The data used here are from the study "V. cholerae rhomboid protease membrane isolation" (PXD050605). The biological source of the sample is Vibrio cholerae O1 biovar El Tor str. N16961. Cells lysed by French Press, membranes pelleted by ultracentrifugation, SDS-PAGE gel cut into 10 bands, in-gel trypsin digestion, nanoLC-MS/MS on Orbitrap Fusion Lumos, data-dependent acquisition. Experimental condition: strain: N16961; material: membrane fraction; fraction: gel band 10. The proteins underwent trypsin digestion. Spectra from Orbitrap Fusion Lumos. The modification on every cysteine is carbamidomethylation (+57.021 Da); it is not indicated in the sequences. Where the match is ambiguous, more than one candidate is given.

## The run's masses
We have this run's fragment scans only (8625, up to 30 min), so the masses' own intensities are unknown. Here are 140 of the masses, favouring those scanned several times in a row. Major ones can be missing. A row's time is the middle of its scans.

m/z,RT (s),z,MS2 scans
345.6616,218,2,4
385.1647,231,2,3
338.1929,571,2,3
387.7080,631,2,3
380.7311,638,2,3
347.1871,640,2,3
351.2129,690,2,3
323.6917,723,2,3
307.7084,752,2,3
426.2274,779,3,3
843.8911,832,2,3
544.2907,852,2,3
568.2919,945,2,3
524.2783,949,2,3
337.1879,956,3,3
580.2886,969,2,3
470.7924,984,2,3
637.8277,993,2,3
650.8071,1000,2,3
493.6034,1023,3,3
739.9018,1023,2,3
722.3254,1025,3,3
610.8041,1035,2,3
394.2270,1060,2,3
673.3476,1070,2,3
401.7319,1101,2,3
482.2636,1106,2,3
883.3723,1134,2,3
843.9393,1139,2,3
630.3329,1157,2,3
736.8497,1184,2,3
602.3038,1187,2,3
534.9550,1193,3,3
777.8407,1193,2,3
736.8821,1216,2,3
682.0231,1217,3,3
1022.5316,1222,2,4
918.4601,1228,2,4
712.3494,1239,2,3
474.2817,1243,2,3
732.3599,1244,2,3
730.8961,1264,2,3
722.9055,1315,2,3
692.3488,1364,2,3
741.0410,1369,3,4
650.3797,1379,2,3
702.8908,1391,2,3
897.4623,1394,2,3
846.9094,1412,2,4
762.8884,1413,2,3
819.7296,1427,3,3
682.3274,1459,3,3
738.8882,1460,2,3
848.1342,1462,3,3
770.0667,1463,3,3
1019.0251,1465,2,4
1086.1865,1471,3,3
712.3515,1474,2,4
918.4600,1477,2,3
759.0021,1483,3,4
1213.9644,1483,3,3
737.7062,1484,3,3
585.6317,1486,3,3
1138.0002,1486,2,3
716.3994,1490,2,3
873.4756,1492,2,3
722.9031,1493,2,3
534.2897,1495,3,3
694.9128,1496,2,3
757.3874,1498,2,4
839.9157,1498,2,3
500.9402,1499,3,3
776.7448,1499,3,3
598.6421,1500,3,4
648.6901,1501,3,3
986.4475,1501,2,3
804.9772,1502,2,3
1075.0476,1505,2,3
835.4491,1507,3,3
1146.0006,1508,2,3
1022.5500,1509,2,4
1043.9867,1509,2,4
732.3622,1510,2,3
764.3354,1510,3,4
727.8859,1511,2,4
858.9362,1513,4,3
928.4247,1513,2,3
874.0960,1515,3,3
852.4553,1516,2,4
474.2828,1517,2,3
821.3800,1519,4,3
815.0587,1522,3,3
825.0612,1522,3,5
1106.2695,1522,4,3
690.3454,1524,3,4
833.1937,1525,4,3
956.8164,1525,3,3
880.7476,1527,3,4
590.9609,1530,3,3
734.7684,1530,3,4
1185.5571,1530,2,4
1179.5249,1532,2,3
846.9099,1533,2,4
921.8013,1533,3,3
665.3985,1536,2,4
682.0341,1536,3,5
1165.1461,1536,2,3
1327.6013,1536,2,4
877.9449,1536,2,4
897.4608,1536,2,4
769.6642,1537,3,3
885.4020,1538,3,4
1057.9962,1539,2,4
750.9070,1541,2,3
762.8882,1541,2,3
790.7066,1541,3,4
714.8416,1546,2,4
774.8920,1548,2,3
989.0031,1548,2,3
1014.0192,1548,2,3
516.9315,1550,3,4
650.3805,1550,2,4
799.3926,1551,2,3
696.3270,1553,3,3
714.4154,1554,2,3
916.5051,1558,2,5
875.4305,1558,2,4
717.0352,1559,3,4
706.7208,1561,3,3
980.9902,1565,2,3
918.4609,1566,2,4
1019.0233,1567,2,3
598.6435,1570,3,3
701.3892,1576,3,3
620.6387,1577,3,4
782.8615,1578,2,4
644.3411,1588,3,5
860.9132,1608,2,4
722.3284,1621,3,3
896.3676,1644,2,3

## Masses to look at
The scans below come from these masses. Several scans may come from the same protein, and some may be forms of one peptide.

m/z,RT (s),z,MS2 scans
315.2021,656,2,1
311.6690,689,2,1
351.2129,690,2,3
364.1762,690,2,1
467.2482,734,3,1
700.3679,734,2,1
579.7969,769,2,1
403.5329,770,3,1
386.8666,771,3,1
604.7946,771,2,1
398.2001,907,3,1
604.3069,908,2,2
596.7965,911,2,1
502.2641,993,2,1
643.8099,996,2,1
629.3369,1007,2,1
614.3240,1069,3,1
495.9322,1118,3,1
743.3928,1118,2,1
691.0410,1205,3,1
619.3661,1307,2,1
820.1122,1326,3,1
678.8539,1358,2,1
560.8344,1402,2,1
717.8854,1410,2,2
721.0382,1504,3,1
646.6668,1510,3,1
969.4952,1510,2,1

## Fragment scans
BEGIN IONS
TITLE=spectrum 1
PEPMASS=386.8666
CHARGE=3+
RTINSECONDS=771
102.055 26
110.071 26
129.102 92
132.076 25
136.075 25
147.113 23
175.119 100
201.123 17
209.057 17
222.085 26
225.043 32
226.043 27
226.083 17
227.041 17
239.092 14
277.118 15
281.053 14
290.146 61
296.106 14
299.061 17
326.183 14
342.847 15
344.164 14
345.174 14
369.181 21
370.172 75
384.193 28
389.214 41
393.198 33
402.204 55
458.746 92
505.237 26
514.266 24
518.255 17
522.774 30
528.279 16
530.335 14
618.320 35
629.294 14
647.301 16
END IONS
Top candidate: NQLREEVDR - very high, 99%
Ion assignments:
Imm-E	102.055
y1	175.119
b2-NH3	226.083
y2	290.146
y3	389.214
y6-H2O(2+)	393.198
y6(2+)	402.204
y7(2+)	458.746
y8-NH3(2+)	514.266
y4	518.255
y8(2+)	522.774
internal LREE	528.279
y5-H2O	629.294
y5	647.301

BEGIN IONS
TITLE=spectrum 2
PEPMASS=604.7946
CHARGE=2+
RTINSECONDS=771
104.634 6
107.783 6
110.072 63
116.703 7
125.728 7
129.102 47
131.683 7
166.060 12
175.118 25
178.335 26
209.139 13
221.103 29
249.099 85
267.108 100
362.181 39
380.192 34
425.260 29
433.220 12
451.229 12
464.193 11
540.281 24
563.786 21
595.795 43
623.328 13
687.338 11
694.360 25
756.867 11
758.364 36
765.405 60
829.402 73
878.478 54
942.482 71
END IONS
Top candidate: EHLAAM[Oxidation]DHLR - very high, 99%
Ion assignments:
Imm-H	110.072
y1	175.118
b2-H2O	249.099
b2	267.108
b3-H2O	362.181
b3	380.192
y3	425.260
b4-H2O	433.220
b4	451.229
prec-H2O(2+)	595.795
y5-CH4SO	623.328
y6-CH4SO	694.360
y6	758.364
y7	829.402
y8-CH4SO	878.478
y8	942.482

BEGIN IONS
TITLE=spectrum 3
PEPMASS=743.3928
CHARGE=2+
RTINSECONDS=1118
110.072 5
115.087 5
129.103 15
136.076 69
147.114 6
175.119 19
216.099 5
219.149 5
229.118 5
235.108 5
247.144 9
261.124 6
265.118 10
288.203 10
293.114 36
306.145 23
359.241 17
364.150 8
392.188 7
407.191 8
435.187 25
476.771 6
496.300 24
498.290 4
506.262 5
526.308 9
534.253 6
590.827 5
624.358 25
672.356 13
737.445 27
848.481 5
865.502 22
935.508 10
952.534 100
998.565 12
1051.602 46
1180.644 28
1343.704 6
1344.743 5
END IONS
Top candidate: AAYEVSQLQHAIR - very high, 99%
Ion assignments:
Imm-H	110.072
a2	115.087
Imm-Y	136.076
y1	175.119
internal SQ	216.099
internal EV	229.118
internal AY	235.108
internal YE-CO	265.118
y2	288.203
internal YE	293.114
b3	306.145
y3	359.241
internal AYE	364.150
a4	407.191
b4	435.187
y8(2+)	476.771
y4	496.300
a5	506.262
y9(2+)	526.308
b5	534.253
y10(2+)	590.827
y5	624.358
y11(2+)	672.356
y6	737.445
y7-NH3	848.481
y7	865.502
y8-NH3	935.508
y8	952.534
y9	1051.602
y10	1180.644
y11	1343.704

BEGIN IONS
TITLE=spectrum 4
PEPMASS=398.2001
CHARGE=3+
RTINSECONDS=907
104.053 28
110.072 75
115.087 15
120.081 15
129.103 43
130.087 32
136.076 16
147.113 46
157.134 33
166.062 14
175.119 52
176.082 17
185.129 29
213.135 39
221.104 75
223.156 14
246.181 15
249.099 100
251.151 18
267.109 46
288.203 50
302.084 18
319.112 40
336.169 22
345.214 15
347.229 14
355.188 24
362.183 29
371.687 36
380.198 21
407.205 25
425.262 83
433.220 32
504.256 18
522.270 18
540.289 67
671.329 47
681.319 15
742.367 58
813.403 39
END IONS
Against scan 2, this peptide measures about 16.00 Da lighter. The peaks in common include that scan's b2, y1 and y3. Moved by the same mass: scan 2's y6 to 742.367, y7 to 813.403.
Top candidate: EHLAAMDHLR - very high, 99%
Ion assignments:
Imm-M	104.053
Imm-H	110.072
internal LA-CO	157.134
y1	175.119
internal LA	185.129
y3(2+)	213.135
internal HL-CO	223.156
b2-H2O	249.099
internal HL	251.151
b2	267.109
y2	288.203
y5(2+)	336.169
y9(3+)	355.188
b3-H2O	362.183
y6(2+)	371.687
y7(2+)	407.205
y3	425.262
b4-H2O	433.220
b5-H2O	504.256
b5	522.270
y4	540.289
y5	671.329
y6	742.367
y7	813.403

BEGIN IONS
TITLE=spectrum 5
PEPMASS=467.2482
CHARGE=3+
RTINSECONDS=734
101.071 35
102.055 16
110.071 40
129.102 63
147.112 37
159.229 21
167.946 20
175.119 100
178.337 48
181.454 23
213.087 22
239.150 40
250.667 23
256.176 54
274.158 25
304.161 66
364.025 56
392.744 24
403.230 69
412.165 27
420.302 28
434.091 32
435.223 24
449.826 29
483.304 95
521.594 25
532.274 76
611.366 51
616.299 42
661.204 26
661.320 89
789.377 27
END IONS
Top candidate: VRVQQQEEVER - very high, 99%
Ion assignments:
Imm-Q	101.071
Imm-E	102.055
y1	175.119
b2-NH3	239.150
b2	256.176
y2	304.161
y3	403.230
b4	483.304
y4	532.274
b5	611.366
y5	661.320
y6	789.377

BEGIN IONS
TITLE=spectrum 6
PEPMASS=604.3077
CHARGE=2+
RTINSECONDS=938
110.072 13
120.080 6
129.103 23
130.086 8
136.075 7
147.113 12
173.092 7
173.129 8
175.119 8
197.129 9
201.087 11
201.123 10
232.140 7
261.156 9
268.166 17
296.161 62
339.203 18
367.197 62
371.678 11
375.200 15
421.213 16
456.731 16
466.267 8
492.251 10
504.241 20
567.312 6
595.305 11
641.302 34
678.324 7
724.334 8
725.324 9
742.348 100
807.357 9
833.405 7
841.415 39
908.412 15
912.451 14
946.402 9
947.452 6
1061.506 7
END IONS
Top candidate: [Gln->pyro-Glu]-QLAAVTHENGGK - very high, 99%
Ion assignments:
Imm-H	110.072
y1-H2O	129.103
y1-NH3	130.086
y1	147.113
internal VT-CO	173.129
a2	197.129
internal VT	201.123
y3	261.156
a3	268.166
b3	296.161
a4	339.203
b4	367.197
y7(2+)	371.678
y4	375.200
y8(2+)	421.213
y9(2+)	456.731
b5	466.267
y10(2+)	492.251
y5	504.241
b6	567.312
prec-H2O(2+)	595.305
y6	641.302
y7-H2O	724.334
y7-NH3	725.324
y7	742.348
y8	841.415
y9	912.451
b9	947.452
b11	1061.506

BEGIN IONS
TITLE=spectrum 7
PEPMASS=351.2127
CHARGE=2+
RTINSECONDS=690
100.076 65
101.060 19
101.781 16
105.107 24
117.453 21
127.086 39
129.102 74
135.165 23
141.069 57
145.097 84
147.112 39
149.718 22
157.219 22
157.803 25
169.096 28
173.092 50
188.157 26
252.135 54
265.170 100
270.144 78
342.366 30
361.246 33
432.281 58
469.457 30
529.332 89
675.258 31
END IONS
Top candidate: ATPATIK - high, 95%
Ion assignments:
y1-H2O	129.102
a2	145.097
y1	147.112
internal PA	169.096
b2	173.092
b3-H2O	252.135
y5(2+)	265.170
b3	270.144
y3	361.246
y4	432.281
y5	529.332

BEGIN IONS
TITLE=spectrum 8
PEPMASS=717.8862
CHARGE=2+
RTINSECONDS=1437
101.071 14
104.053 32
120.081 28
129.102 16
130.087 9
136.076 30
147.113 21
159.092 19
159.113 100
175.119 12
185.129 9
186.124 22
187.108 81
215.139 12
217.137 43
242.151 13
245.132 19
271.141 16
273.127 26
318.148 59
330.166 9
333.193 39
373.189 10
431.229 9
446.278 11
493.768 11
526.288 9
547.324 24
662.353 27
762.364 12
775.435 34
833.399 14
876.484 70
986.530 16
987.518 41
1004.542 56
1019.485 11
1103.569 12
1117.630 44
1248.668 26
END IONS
Top candidate: SVMLQTLDTLWK - very high, 99%
Ion assignments:
Imm-Q	101.071
Imm-M	104.053
y1-H2O	129.102
y1-NH3	130.087
y1	147.113
Imm-W	159.092
a2	159.113
b2	187.108
internal TL	215.139
internal ML-CO	217.137
internal LQ	242.151
internal ML	245.132
b3	318.148
internal TLD	330.166
y2	333.193
internal MLQ	373.189
b4	431.229
y3	446.278
y8-H2O(2+)	493.768
y4	547.324
y5	662.353
y6	775.435
y7	876.484
y8-H2O	986.530
y8-NH3	987.518
y8	1004.542
y9	1117.630
y10	1248.668

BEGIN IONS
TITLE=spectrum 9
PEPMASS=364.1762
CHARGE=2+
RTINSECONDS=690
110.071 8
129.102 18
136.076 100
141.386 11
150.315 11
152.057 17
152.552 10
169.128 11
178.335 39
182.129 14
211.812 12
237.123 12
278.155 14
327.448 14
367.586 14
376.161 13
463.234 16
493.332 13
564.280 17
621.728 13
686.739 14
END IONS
Top candidate: no reliable match

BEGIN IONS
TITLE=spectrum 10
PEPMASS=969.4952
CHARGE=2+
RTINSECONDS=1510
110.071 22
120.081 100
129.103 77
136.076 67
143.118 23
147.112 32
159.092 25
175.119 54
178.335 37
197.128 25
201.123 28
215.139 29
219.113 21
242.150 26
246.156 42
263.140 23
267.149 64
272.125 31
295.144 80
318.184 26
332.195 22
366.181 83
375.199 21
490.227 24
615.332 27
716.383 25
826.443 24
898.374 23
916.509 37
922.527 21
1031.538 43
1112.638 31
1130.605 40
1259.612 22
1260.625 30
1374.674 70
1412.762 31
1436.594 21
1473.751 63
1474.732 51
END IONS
Top candidate: FFAVVDEVDSILIDEAR - very high, 99%
Ion assignments:
Imm-F	120.081
y1	175.119
internal SI	201.123
internal FA	219.113
y2	246.156
a2	267.149
b2	295.144
internal FAV	318.184
b3	366.181
y3	375.199
y4	490.227
y8	916.509
y9	1031.538
y10	1130.605
y12	1374.674
y13	1473.751

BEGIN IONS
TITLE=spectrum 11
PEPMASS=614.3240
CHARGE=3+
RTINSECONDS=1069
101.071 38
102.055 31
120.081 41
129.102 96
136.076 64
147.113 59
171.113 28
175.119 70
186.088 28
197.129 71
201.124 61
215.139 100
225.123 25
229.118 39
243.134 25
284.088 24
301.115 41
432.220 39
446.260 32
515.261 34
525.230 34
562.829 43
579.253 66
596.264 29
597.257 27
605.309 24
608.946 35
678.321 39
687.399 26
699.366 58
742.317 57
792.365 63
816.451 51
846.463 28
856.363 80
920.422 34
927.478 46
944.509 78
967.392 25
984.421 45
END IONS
Top candidate: VEKLDNPTQEQIDAIK - high, 90%
Ion assignments:
Imm-Q	101.071
Imm-E	102.055
y1-H2O	129.102
y1	147.113
a2	201.124
b2	229.118
y4	446.260
y6	687.399
b6	699.366
y7	816.451
y8-NH3	927.478
y8	944.509

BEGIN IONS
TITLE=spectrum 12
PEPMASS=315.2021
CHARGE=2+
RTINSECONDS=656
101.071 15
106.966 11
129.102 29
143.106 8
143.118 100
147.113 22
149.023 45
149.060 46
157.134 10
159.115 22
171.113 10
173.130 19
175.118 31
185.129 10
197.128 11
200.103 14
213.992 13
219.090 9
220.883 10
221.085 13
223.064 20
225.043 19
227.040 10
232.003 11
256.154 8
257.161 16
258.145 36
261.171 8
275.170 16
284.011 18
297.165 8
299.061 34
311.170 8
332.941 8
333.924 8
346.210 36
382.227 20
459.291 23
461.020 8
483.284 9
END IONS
Top candidate: no peptide assigned

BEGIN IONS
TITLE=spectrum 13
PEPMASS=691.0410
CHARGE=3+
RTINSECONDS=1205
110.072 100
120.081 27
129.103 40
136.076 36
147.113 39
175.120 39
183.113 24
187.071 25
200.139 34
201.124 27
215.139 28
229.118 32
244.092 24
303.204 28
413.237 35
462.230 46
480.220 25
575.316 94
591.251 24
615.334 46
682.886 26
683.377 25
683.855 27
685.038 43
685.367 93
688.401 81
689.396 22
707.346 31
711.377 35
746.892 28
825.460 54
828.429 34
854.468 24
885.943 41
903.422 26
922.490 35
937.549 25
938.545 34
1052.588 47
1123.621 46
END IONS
Top candidate: QVHDQVLQAGGLHIIGTER - very high, 99%
Ion assignments:
Imm-H	110.072
y1	175.120
a2	200.139
internal DQ	244.092
y7(2+)	413.237
y4	462.230
b4	480.220
y5	575.316
b5-NH3	591.251
y17(3+)	615.334
y13(2+)	682.886
b13-NH3(2+)	683.855
prec-H2O(3+)	685.038
prec-NH3(3+)	685.367
y6	688.401
b6	707.346
y7	825.460
y17(2+)	922.490
y8	938.545
y10	1052.588
y11	1123.621

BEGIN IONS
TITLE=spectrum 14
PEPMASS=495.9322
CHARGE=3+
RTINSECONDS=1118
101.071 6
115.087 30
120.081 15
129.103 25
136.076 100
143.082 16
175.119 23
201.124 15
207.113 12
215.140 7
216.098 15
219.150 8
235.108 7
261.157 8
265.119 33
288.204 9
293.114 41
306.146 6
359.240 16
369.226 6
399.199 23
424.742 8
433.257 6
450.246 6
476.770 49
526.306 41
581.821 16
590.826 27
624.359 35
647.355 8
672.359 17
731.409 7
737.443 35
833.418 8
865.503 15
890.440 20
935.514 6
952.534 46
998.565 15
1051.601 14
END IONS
The same neutral mass as scan 3, in a different charge state and at about the same time. The peaks in common include that scan's y6, y7, y8, y8(2+), y9, y9(2+), y10(2+) and y11(2+).
Top candidate: AAYEVSQLQHAIR - very high, 99%
Ion assignments:
Imm-Q	101.071
a2	115.087
Imm-Y	136.076
b2	143.082
y1	175.119
internal AY-CO	207.113
internal SQ	216.098
internal AY	235.108
internal YE-CO	265.119
y2	288.204
internal YE	293.114
b3	306.146
y3	359.240
y6(2+)	369.226
y7-NH3(2+)	424.742
y7(2+)	433.257
internal LQHA	450.246
y8(2+)	476.770
y9(2+)	526.306
y10-H2O(2+)	581.821
y10(2+)	590.826
y5	624.359
y11(2+)	672.359
y6	737.443
y7	865.503
y8-NH3	935.514
y8	952.534
y9	1051.601

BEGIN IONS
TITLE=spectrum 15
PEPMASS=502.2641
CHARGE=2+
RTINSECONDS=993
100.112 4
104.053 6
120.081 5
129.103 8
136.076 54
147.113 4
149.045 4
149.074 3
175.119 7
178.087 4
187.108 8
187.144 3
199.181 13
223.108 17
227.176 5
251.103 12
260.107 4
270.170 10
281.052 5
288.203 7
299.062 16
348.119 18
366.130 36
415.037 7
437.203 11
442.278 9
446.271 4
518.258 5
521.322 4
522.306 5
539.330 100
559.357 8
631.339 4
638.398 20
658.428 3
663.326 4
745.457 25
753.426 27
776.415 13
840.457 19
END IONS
Top candidate: YSDVPPGLR - very high, 99%
Ion assignments:
Imm-Y	136.076
y1	175.119
a2	223.108
b2	251.103
y5(2+)	270.170
y2	288.203
b3-H2O	348.119
b3	366.130
y4	442.278
y5-NH3	522.306
y5	539.330
y6	638.398
y7	753.426
y8	840.457

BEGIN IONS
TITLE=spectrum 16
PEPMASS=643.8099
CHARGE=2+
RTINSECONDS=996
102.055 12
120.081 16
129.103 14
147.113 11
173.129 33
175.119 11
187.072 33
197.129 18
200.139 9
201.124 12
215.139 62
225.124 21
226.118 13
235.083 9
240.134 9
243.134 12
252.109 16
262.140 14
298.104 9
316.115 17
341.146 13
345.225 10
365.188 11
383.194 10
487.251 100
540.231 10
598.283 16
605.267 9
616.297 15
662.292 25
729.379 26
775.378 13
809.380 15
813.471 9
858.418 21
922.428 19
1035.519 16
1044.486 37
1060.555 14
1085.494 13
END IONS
Top candidate: NHLTMEDLSAR - high, 90%
Ion assignments:
Imm-E	102.055
y1	175.119
b2-NH3	235.083
b2	252.109
b3	365.188
y8	922.428
y9	1035.519

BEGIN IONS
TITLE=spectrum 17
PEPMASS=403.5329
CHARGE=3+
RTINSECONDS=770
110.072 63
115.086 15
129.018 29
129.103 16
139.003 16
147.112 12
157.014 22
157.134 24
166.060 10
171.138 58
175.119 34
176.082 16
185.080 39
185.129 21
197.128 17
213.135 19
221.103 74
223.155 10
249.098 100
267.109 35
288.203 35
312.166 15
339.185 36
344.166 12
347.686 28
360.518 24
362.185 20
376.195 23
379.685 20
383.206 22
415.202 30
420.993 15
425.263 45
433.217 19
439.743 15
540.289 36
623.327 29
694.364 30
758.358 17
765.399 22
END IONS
The same neutral mass as scan 2, in a different charge state and at about the same time. Recurring here: scan 2's b2, y1, y3 and y6.
Top candidate: EHLAAM[Oxidation]DHLR - very high, 99%
Ion assignments:
Imm-H	110.072
internal LA-CO	157.134
y1	175.119
internal LA	185.129
y3(2+)	213.135
b2-H2O	249.098
b2	267.109
y2	288.203
y5-CH4SO(2+)	312.166
y5(2+)	344.166
y6-CH4SO(2+)	347.686
y9(3+)	360.518
b3-H2O	362.185
y6(2+)	379.685
y7-CH4SO(2+)	383.206
y7(2+)	415.202
y3	425.263
b4-H2O	433.217
y4	540.289
y5-CH4SO	623.327
y6-CH4SO	694.364
y6	758.358
y7-CH4SO	765.399

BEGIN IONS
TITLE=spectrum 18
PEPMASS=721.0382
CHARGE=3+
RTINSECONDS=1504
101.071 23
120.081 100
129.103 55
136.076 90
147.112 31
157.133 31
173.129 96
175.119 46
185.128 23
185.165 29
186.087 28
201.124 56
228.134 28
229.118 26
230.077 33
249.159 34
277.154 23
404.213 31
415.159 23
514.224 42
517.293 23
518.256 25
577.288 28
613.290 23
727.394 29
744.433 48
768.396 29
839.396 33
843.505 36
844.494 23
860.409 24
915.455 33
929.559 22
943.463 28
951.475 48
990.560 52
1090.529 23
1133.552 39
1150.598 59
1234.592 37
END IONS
Top candidate: DNANVVIDAVCFVQVIDAAK - very high, 99%
Ion assignments:
Imm-Q	101.071
Imm-F	120.081
y1-H2O	129.103
y1	147.112
internal NA	186.087
y2-NH3	201.124
internal VQ	228.134
internal ID	229.118
b2	230.077
y4	404.213
b4	415.159
b5	514.224
y5	517.293
b6	613.290
y7-NH3	727.394
y7	744.433
y8	843.505
y9	990.560
y10-NH3	1133.552
y10	1150.598

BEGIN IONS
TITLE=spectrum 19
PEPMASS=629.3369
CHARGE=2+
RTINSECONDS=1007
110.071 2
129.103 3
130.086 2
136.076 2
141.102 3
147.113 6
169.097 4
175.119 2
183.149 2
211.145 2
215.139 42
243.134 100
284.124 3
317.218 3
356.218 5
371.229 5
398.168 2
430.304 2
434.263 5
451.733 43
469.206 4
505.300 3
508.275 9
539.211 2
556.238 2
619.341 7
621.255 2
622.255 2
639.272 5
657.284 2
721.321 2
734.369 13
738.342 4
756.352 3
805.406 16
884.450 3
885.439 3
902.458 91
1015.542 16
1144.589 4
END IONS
Top candidate: IELPADNASTVK - low, 50% or IEIPADNASTVK - low, 50%
The I/L forms fit the peaks equally well.
Ion assignments, taking the likeliest candidate:
y1-H2O	129.103
y1-NH3	130.086
internal PA-CO	141.102
y1	147.113
internal PA	169.097
internal LP-CO	183.149
internal LP	211.145
a2	215.139
b2	243.134
internal PAD	284.124
b3	356.218
internal PADN	398.168
y4	434.263
y9(2+)	451.733
internal PADNA	469.206
y5	505.300
y10(2+)	508.275
internal PADNAS	556.238
y6	619.341
y7	734.369
y8	805.406
y9-H2O	884.450
y9-NH3	885.439
y9	902.458
y10	1015.542
y11	1144.589

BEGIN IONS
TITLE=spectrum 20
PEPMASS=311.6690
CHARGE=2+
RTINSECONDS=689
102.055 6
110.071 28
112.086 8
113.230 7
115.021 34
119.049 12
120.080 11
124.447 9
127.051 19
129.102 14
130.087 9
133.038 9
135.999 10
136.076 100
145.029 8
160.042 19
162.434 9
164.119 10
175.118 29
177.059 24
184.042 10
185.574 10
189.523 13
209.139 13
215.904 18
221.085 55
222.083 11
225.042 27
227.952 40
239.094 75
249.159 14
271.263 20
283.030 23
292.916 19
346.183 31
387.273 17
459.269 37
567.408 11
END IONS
Top candidate: not identified

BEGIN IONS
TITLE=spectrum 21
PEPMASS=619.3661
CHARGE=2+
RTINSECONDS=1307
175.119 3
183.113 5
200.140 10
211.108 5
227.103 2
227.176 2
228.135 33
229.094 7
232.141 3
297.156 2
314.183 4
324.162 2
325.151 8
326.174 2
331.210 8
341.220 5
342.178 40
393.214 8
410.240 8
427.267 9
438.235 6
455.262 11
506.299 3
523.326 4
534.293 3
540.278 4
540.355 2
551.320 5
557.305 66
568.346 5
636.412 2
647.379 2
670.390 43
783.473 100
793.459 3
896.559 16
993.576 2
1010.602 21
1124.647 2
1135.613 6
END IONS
Top candidate: LNNILLPEVGR - very high, 99%
Ion assignments:
y1	175.119
a2	200.140
b2-NH3	211.108
internal PE	227.103
internal IL	227.176
b2	228.135
internal NN	229.094
y2	232.141
a3	314.183
b3-NH3	325.151
internal PEV	326.174
y3	331.210
internal NIL	341.220
b3	342.178
a4	427.267
b4-NH3	438.235
b4	455.262
y5-NH3	540.278
a5	540.355
b5-NH3	551.320
y5	557.305
b5	568.346
y6	670.390
y7	783.473
y8	896.559
y9-NH3	993.576
y9	1010.602
y10	1124.647

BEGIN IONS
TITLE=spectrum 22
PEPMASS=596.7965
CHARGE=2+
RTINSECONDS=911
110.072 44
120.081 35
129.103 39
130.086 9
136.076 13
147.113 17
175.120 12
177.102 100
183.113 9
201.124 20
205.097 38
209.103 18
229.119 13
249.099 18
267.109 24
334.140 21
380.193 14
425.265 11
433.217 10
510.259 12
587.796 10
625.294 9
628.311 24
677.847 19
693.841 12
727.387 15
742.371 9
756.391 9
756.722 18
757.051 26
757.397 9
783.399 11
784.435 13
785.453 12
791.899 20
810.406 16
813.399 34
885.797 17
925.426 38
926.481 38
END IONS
Same neutral mass as scan 4, in a different charge state and at about the same time. Shared peaks include scan 4's b2, y1, y3, y6 and y7.
Top candidate: EHLAAMDHLR - very high, 99%
Ion assignments:
Imm-H	110.072
y1	175.120
b2-H2O	249.099
b2	267.109
b3	380.193
y3	425.265
b4-H2O	433.217
prec-H2O(2+)	587.796
y6	742.371
y7	813.399
y8	926.481

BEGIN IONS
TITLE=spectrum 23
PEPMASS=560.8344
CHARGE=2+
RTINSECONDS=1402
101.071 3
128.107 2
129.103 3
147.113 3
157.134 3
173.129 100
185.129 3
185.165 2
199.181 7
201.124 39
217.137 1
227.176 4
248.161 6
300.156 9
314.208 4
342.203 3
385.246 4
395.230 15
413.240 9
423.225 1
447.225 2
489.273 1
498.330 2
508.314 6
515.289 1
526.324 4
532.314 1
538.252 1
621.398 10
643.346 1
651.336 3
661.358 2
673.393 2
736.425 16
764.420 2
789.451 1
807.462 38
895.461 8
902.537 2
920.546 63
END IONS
Top candidate: TVIADLLFTK - very high, 99%
Ion assignments:
y1-H2O	129.103
y1	147.113
internal IA-CO	157.134
a2	173.129
internal IA	185.129
b2	201.124
y2	248.161
internal IAD	300.156
b3	314.208
internal DLL	342.203
b4	385.246
y3	395.230
internal IADL	413.240
internal DLLF	489.273
y4	508.314
y5	621.398
y6	736.425
y7-H2O	789.451
y7	807.462
y8-H2O	902.537
y8	920.546
Likely interfering peptide: LIMILDFEK/2 at m/z 561.32, with b2 227.176, y3 423.225, y4 538.252, y5 651.336, y6 764.420, y7 895.461

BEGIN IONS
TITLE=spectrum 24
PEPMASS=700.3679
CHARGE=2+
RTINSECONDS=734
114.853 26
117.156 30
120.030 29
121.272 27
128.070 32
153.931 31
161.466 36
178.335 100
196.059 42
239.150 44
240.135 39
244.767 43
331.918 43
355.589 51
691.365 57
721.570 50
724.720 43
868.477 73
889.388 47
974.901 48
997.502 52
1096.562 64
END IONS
Top candidate: VRVQQQEEVER - high, 90%
Ion assignments:
b2-NH3	239.150
prec-H2O(2+)	691.365
b7	868.477
b8	997.502
b9	1096.562

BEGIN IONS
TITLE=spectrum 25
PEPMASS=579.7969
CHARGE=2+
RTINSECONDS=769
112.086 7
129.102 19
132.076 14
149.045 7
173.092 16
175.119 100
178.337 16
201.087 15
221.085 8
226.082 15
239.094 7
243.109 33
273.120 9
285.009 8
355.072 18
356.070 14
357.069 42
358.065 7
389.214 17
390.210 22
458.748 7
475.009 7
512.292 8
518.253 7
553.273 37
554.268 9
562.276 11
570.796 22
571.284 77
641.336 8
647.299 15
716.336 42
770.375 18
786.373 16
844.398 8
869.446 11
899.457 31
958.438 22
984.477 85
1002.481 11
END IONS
The same neutral mass as scan 1, in a different charge state and at about the same time. Recurring here: that scan's y1, y3, y4, y5 and y7(2+).
Top candidate: NQLREEVDR - very high, 99%
Ion assignments:
Imm-R-NH3	112.086
y1	175.119
b2-NH3	226.082
b2	243.109
y2-NH3	273.120
y3	389.214
y7(2+)	458.748
b4	512.292
y4	518.253
prec-H2O(2+)	570.796
prec-NH3(2+)	571.284
b5	641.336
y5	647.299
b6	770.375
y6-NH3	786.373
b7	869.446
y7-NH3	899.457
b8	984.477

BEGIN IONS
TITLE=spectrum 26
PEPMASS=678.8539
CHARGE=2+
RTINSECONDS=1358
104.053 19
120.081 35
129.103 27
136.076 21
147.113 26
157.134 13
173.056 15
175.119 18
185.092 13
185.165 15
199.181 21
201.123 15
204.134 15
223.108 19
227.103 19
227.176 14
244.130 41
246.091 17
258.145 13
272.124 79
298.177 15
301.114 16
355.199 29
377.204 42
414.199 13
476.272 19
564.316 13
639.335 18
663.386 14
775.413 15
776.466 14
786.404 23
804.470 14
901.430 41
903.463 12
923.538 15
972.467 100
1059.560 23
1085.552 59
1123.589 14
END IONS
Top candidate: MNSTFIVNFVGK - very high, 99%
Ion assignments:
Imm-M	104.053
Imm-F	120.081
y1-H2O	129.103
y1	147.113
y2	204.134
b2	246.091
y5	564.316
y6	663.386
y7	776.466
y8	923.538
Likely interfering peptide: DGVIADFYVTEK/2 at m/z 678.84, with b2 173.056, b3 272.124, y3 377.204, y4 476.272, y5 639.335, y6 786.404, y7 901.430, y8 972.467, y9 1085.552

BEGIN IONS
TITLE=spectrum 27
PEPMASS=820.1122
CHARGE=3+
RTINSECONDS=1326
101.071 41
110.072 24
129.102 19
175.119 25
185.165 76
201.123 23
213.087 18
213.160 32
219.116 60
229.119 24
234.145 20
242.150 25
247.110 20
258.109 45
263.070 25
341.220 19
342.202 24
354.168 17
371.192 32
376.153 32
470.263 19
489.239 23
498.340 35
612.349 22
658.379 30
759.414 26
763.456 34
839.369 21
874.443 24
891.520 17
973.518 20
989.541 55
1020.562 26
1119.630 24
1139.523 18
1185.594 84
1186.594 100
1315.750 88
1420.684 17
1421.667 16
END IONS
Top candidate: IDIM[Oxidation]VANAADLPVVEQHQPLIR - high, 90%
Ion assignments:
Imm-Q	101.071
Imm-H	110.072
y1	175.119
a2	201.123
b2	229.119
internal AAD	258.109
b3	342.202
internal AADL	371.192
internal DIM[Oxidation]	376.153
b4	489.239
y4	498.340
y11(2+)	658.379
y6	763.456
y7	891.520
y8	1020.562
y9	1119.630
y11	1315.750

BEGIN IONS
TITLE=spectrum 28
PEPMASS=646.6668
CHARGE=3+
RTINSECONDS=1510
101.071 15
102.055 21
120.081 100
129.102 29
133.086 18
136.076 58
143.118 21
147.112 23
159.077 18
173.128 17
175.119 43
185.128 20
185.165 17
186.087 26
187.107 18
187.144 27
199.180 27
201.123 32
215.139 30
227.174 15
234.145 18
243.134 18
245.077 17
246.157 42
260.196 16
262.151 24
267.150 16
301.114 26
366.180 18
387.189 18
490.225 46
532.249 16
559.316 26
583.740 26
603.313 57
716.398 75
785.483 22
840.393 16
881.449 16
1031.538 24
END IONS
Same neutral mass as scan 10, in a different charge state and at about the same time. Shared peaks include that scan's b3, y1, y2, y4 and y9.
Top candidate: FFAVVDEVDSILIDEAR - high, 90%
Ion assignments:
Imm-E	102.055
Imm-F	120.081
y1	175.119
y2	246.157
a2	267.150
b3	366.180
y4	490.225
y5	603.313
y6	716.398
y9	1031.538

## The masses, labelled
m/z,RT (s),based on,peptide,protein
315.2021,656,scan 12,unlabelled,-
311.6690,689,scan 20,unlabelled,-
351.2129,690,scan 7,ATPATIK,Glycine cleavage system transcriptional repressor (Q9KSK7)
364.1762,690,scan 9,unlabelled,-
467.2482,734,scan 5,VRVQQQEEVER,secA
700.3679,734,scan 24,VRVQQQEEVER,secA
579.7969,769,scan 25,NQLREEVDR,dksA
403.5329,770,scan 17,EHLAAM[Oxidation]DHLR,secA
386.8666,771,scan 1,NQLREEVDR,dksA
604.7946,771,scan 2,EHLAAM[Oxidation]DHLR,secA
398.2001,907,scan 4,EHLAAMDHLR,secA
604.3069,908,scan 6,[Gln->pyro-Glu]-QLAAVTHENGGK,Glycine cleavage system transcriptional repressor (Q9KSK7)
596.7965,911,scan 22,EHLAAMDHLR,secA
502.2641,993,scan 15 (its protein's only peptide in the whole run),YSDVPPGLR,nqrE (rests on one peptide)
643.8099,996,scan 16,NHLTMEDLSAR,HTH cro/C1-type domain-containing protein (Q9KKZ2)
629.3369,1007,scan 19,IELPADNASTVK (I or L uncertain),Glycine cleavage system transcriptional repressor (Q9KSK7)
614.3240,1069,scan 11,VEKLDNPTQEQIDAIK,secA
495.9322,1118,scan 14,AAYEVSQLQHAIR,Protein QmcA (Q9KTC6)
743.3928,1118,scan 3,AAYEVSQLQHAIR,Protein QmcA (Q9KTC6)
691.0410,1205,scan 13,QVHDQVLQAGGLHIIGTER,secA
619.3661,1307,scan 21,LNNILLPEVGR,Flagellar protein FliL (Q9KVP4)
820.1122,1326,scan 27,IDIM[Oxidation]VANAADLPVVEQHQPLIR,Flagellar protein FliL (Q9KVP4)
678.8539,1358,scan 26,MNSTFIVNFVGK,Glycine cleavage system transcriptional repressor (Q9KSK7)
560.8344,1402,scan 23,TVIADLLFTK,Flagellar protein FliL (Q9KVP4)
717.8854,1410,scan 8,SVMLQTLDTLWK,secA
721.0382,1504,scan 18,DNANVVIDAVCFVQVIDAAK,Protein QmcA (Q9KTC6)
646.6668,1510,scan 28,FFAVVDEVDSILIDEAR,secA
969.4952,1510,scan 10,FFAVVDEVDSILIDEAR,secA

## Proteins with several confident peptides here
- Scans 2, 4, 5, 8, 10, 11, 13, 17, 22, 24 and 28: 6 peptides of Protein translocase subunit SecA (secA, Q9KPH4). These scans cover residues 204-220, 524-539, 544-562, 765-786 and 829-839 of its 903 residues.
- Scans 3, 14 and 18: 2 peptides of Protein QmcA (VC_0976, Q9KTC6). These scans cover residues 81-113 of its 306 residues.
- Scans 6, 7, 19 and 26: 4 peptides of Glycine cleavage system transcriptional repressor (VC_1249, Q9KSK7). These scans cover residues 1-31 and 50-61 of its 170 residues.
- Scans 21, 23 and 27: 3 peptides of Flagellar protein FliL (VC_0097, Q9KVP4). These scans cover residues 59-80 and 112-132 of its 136 residues.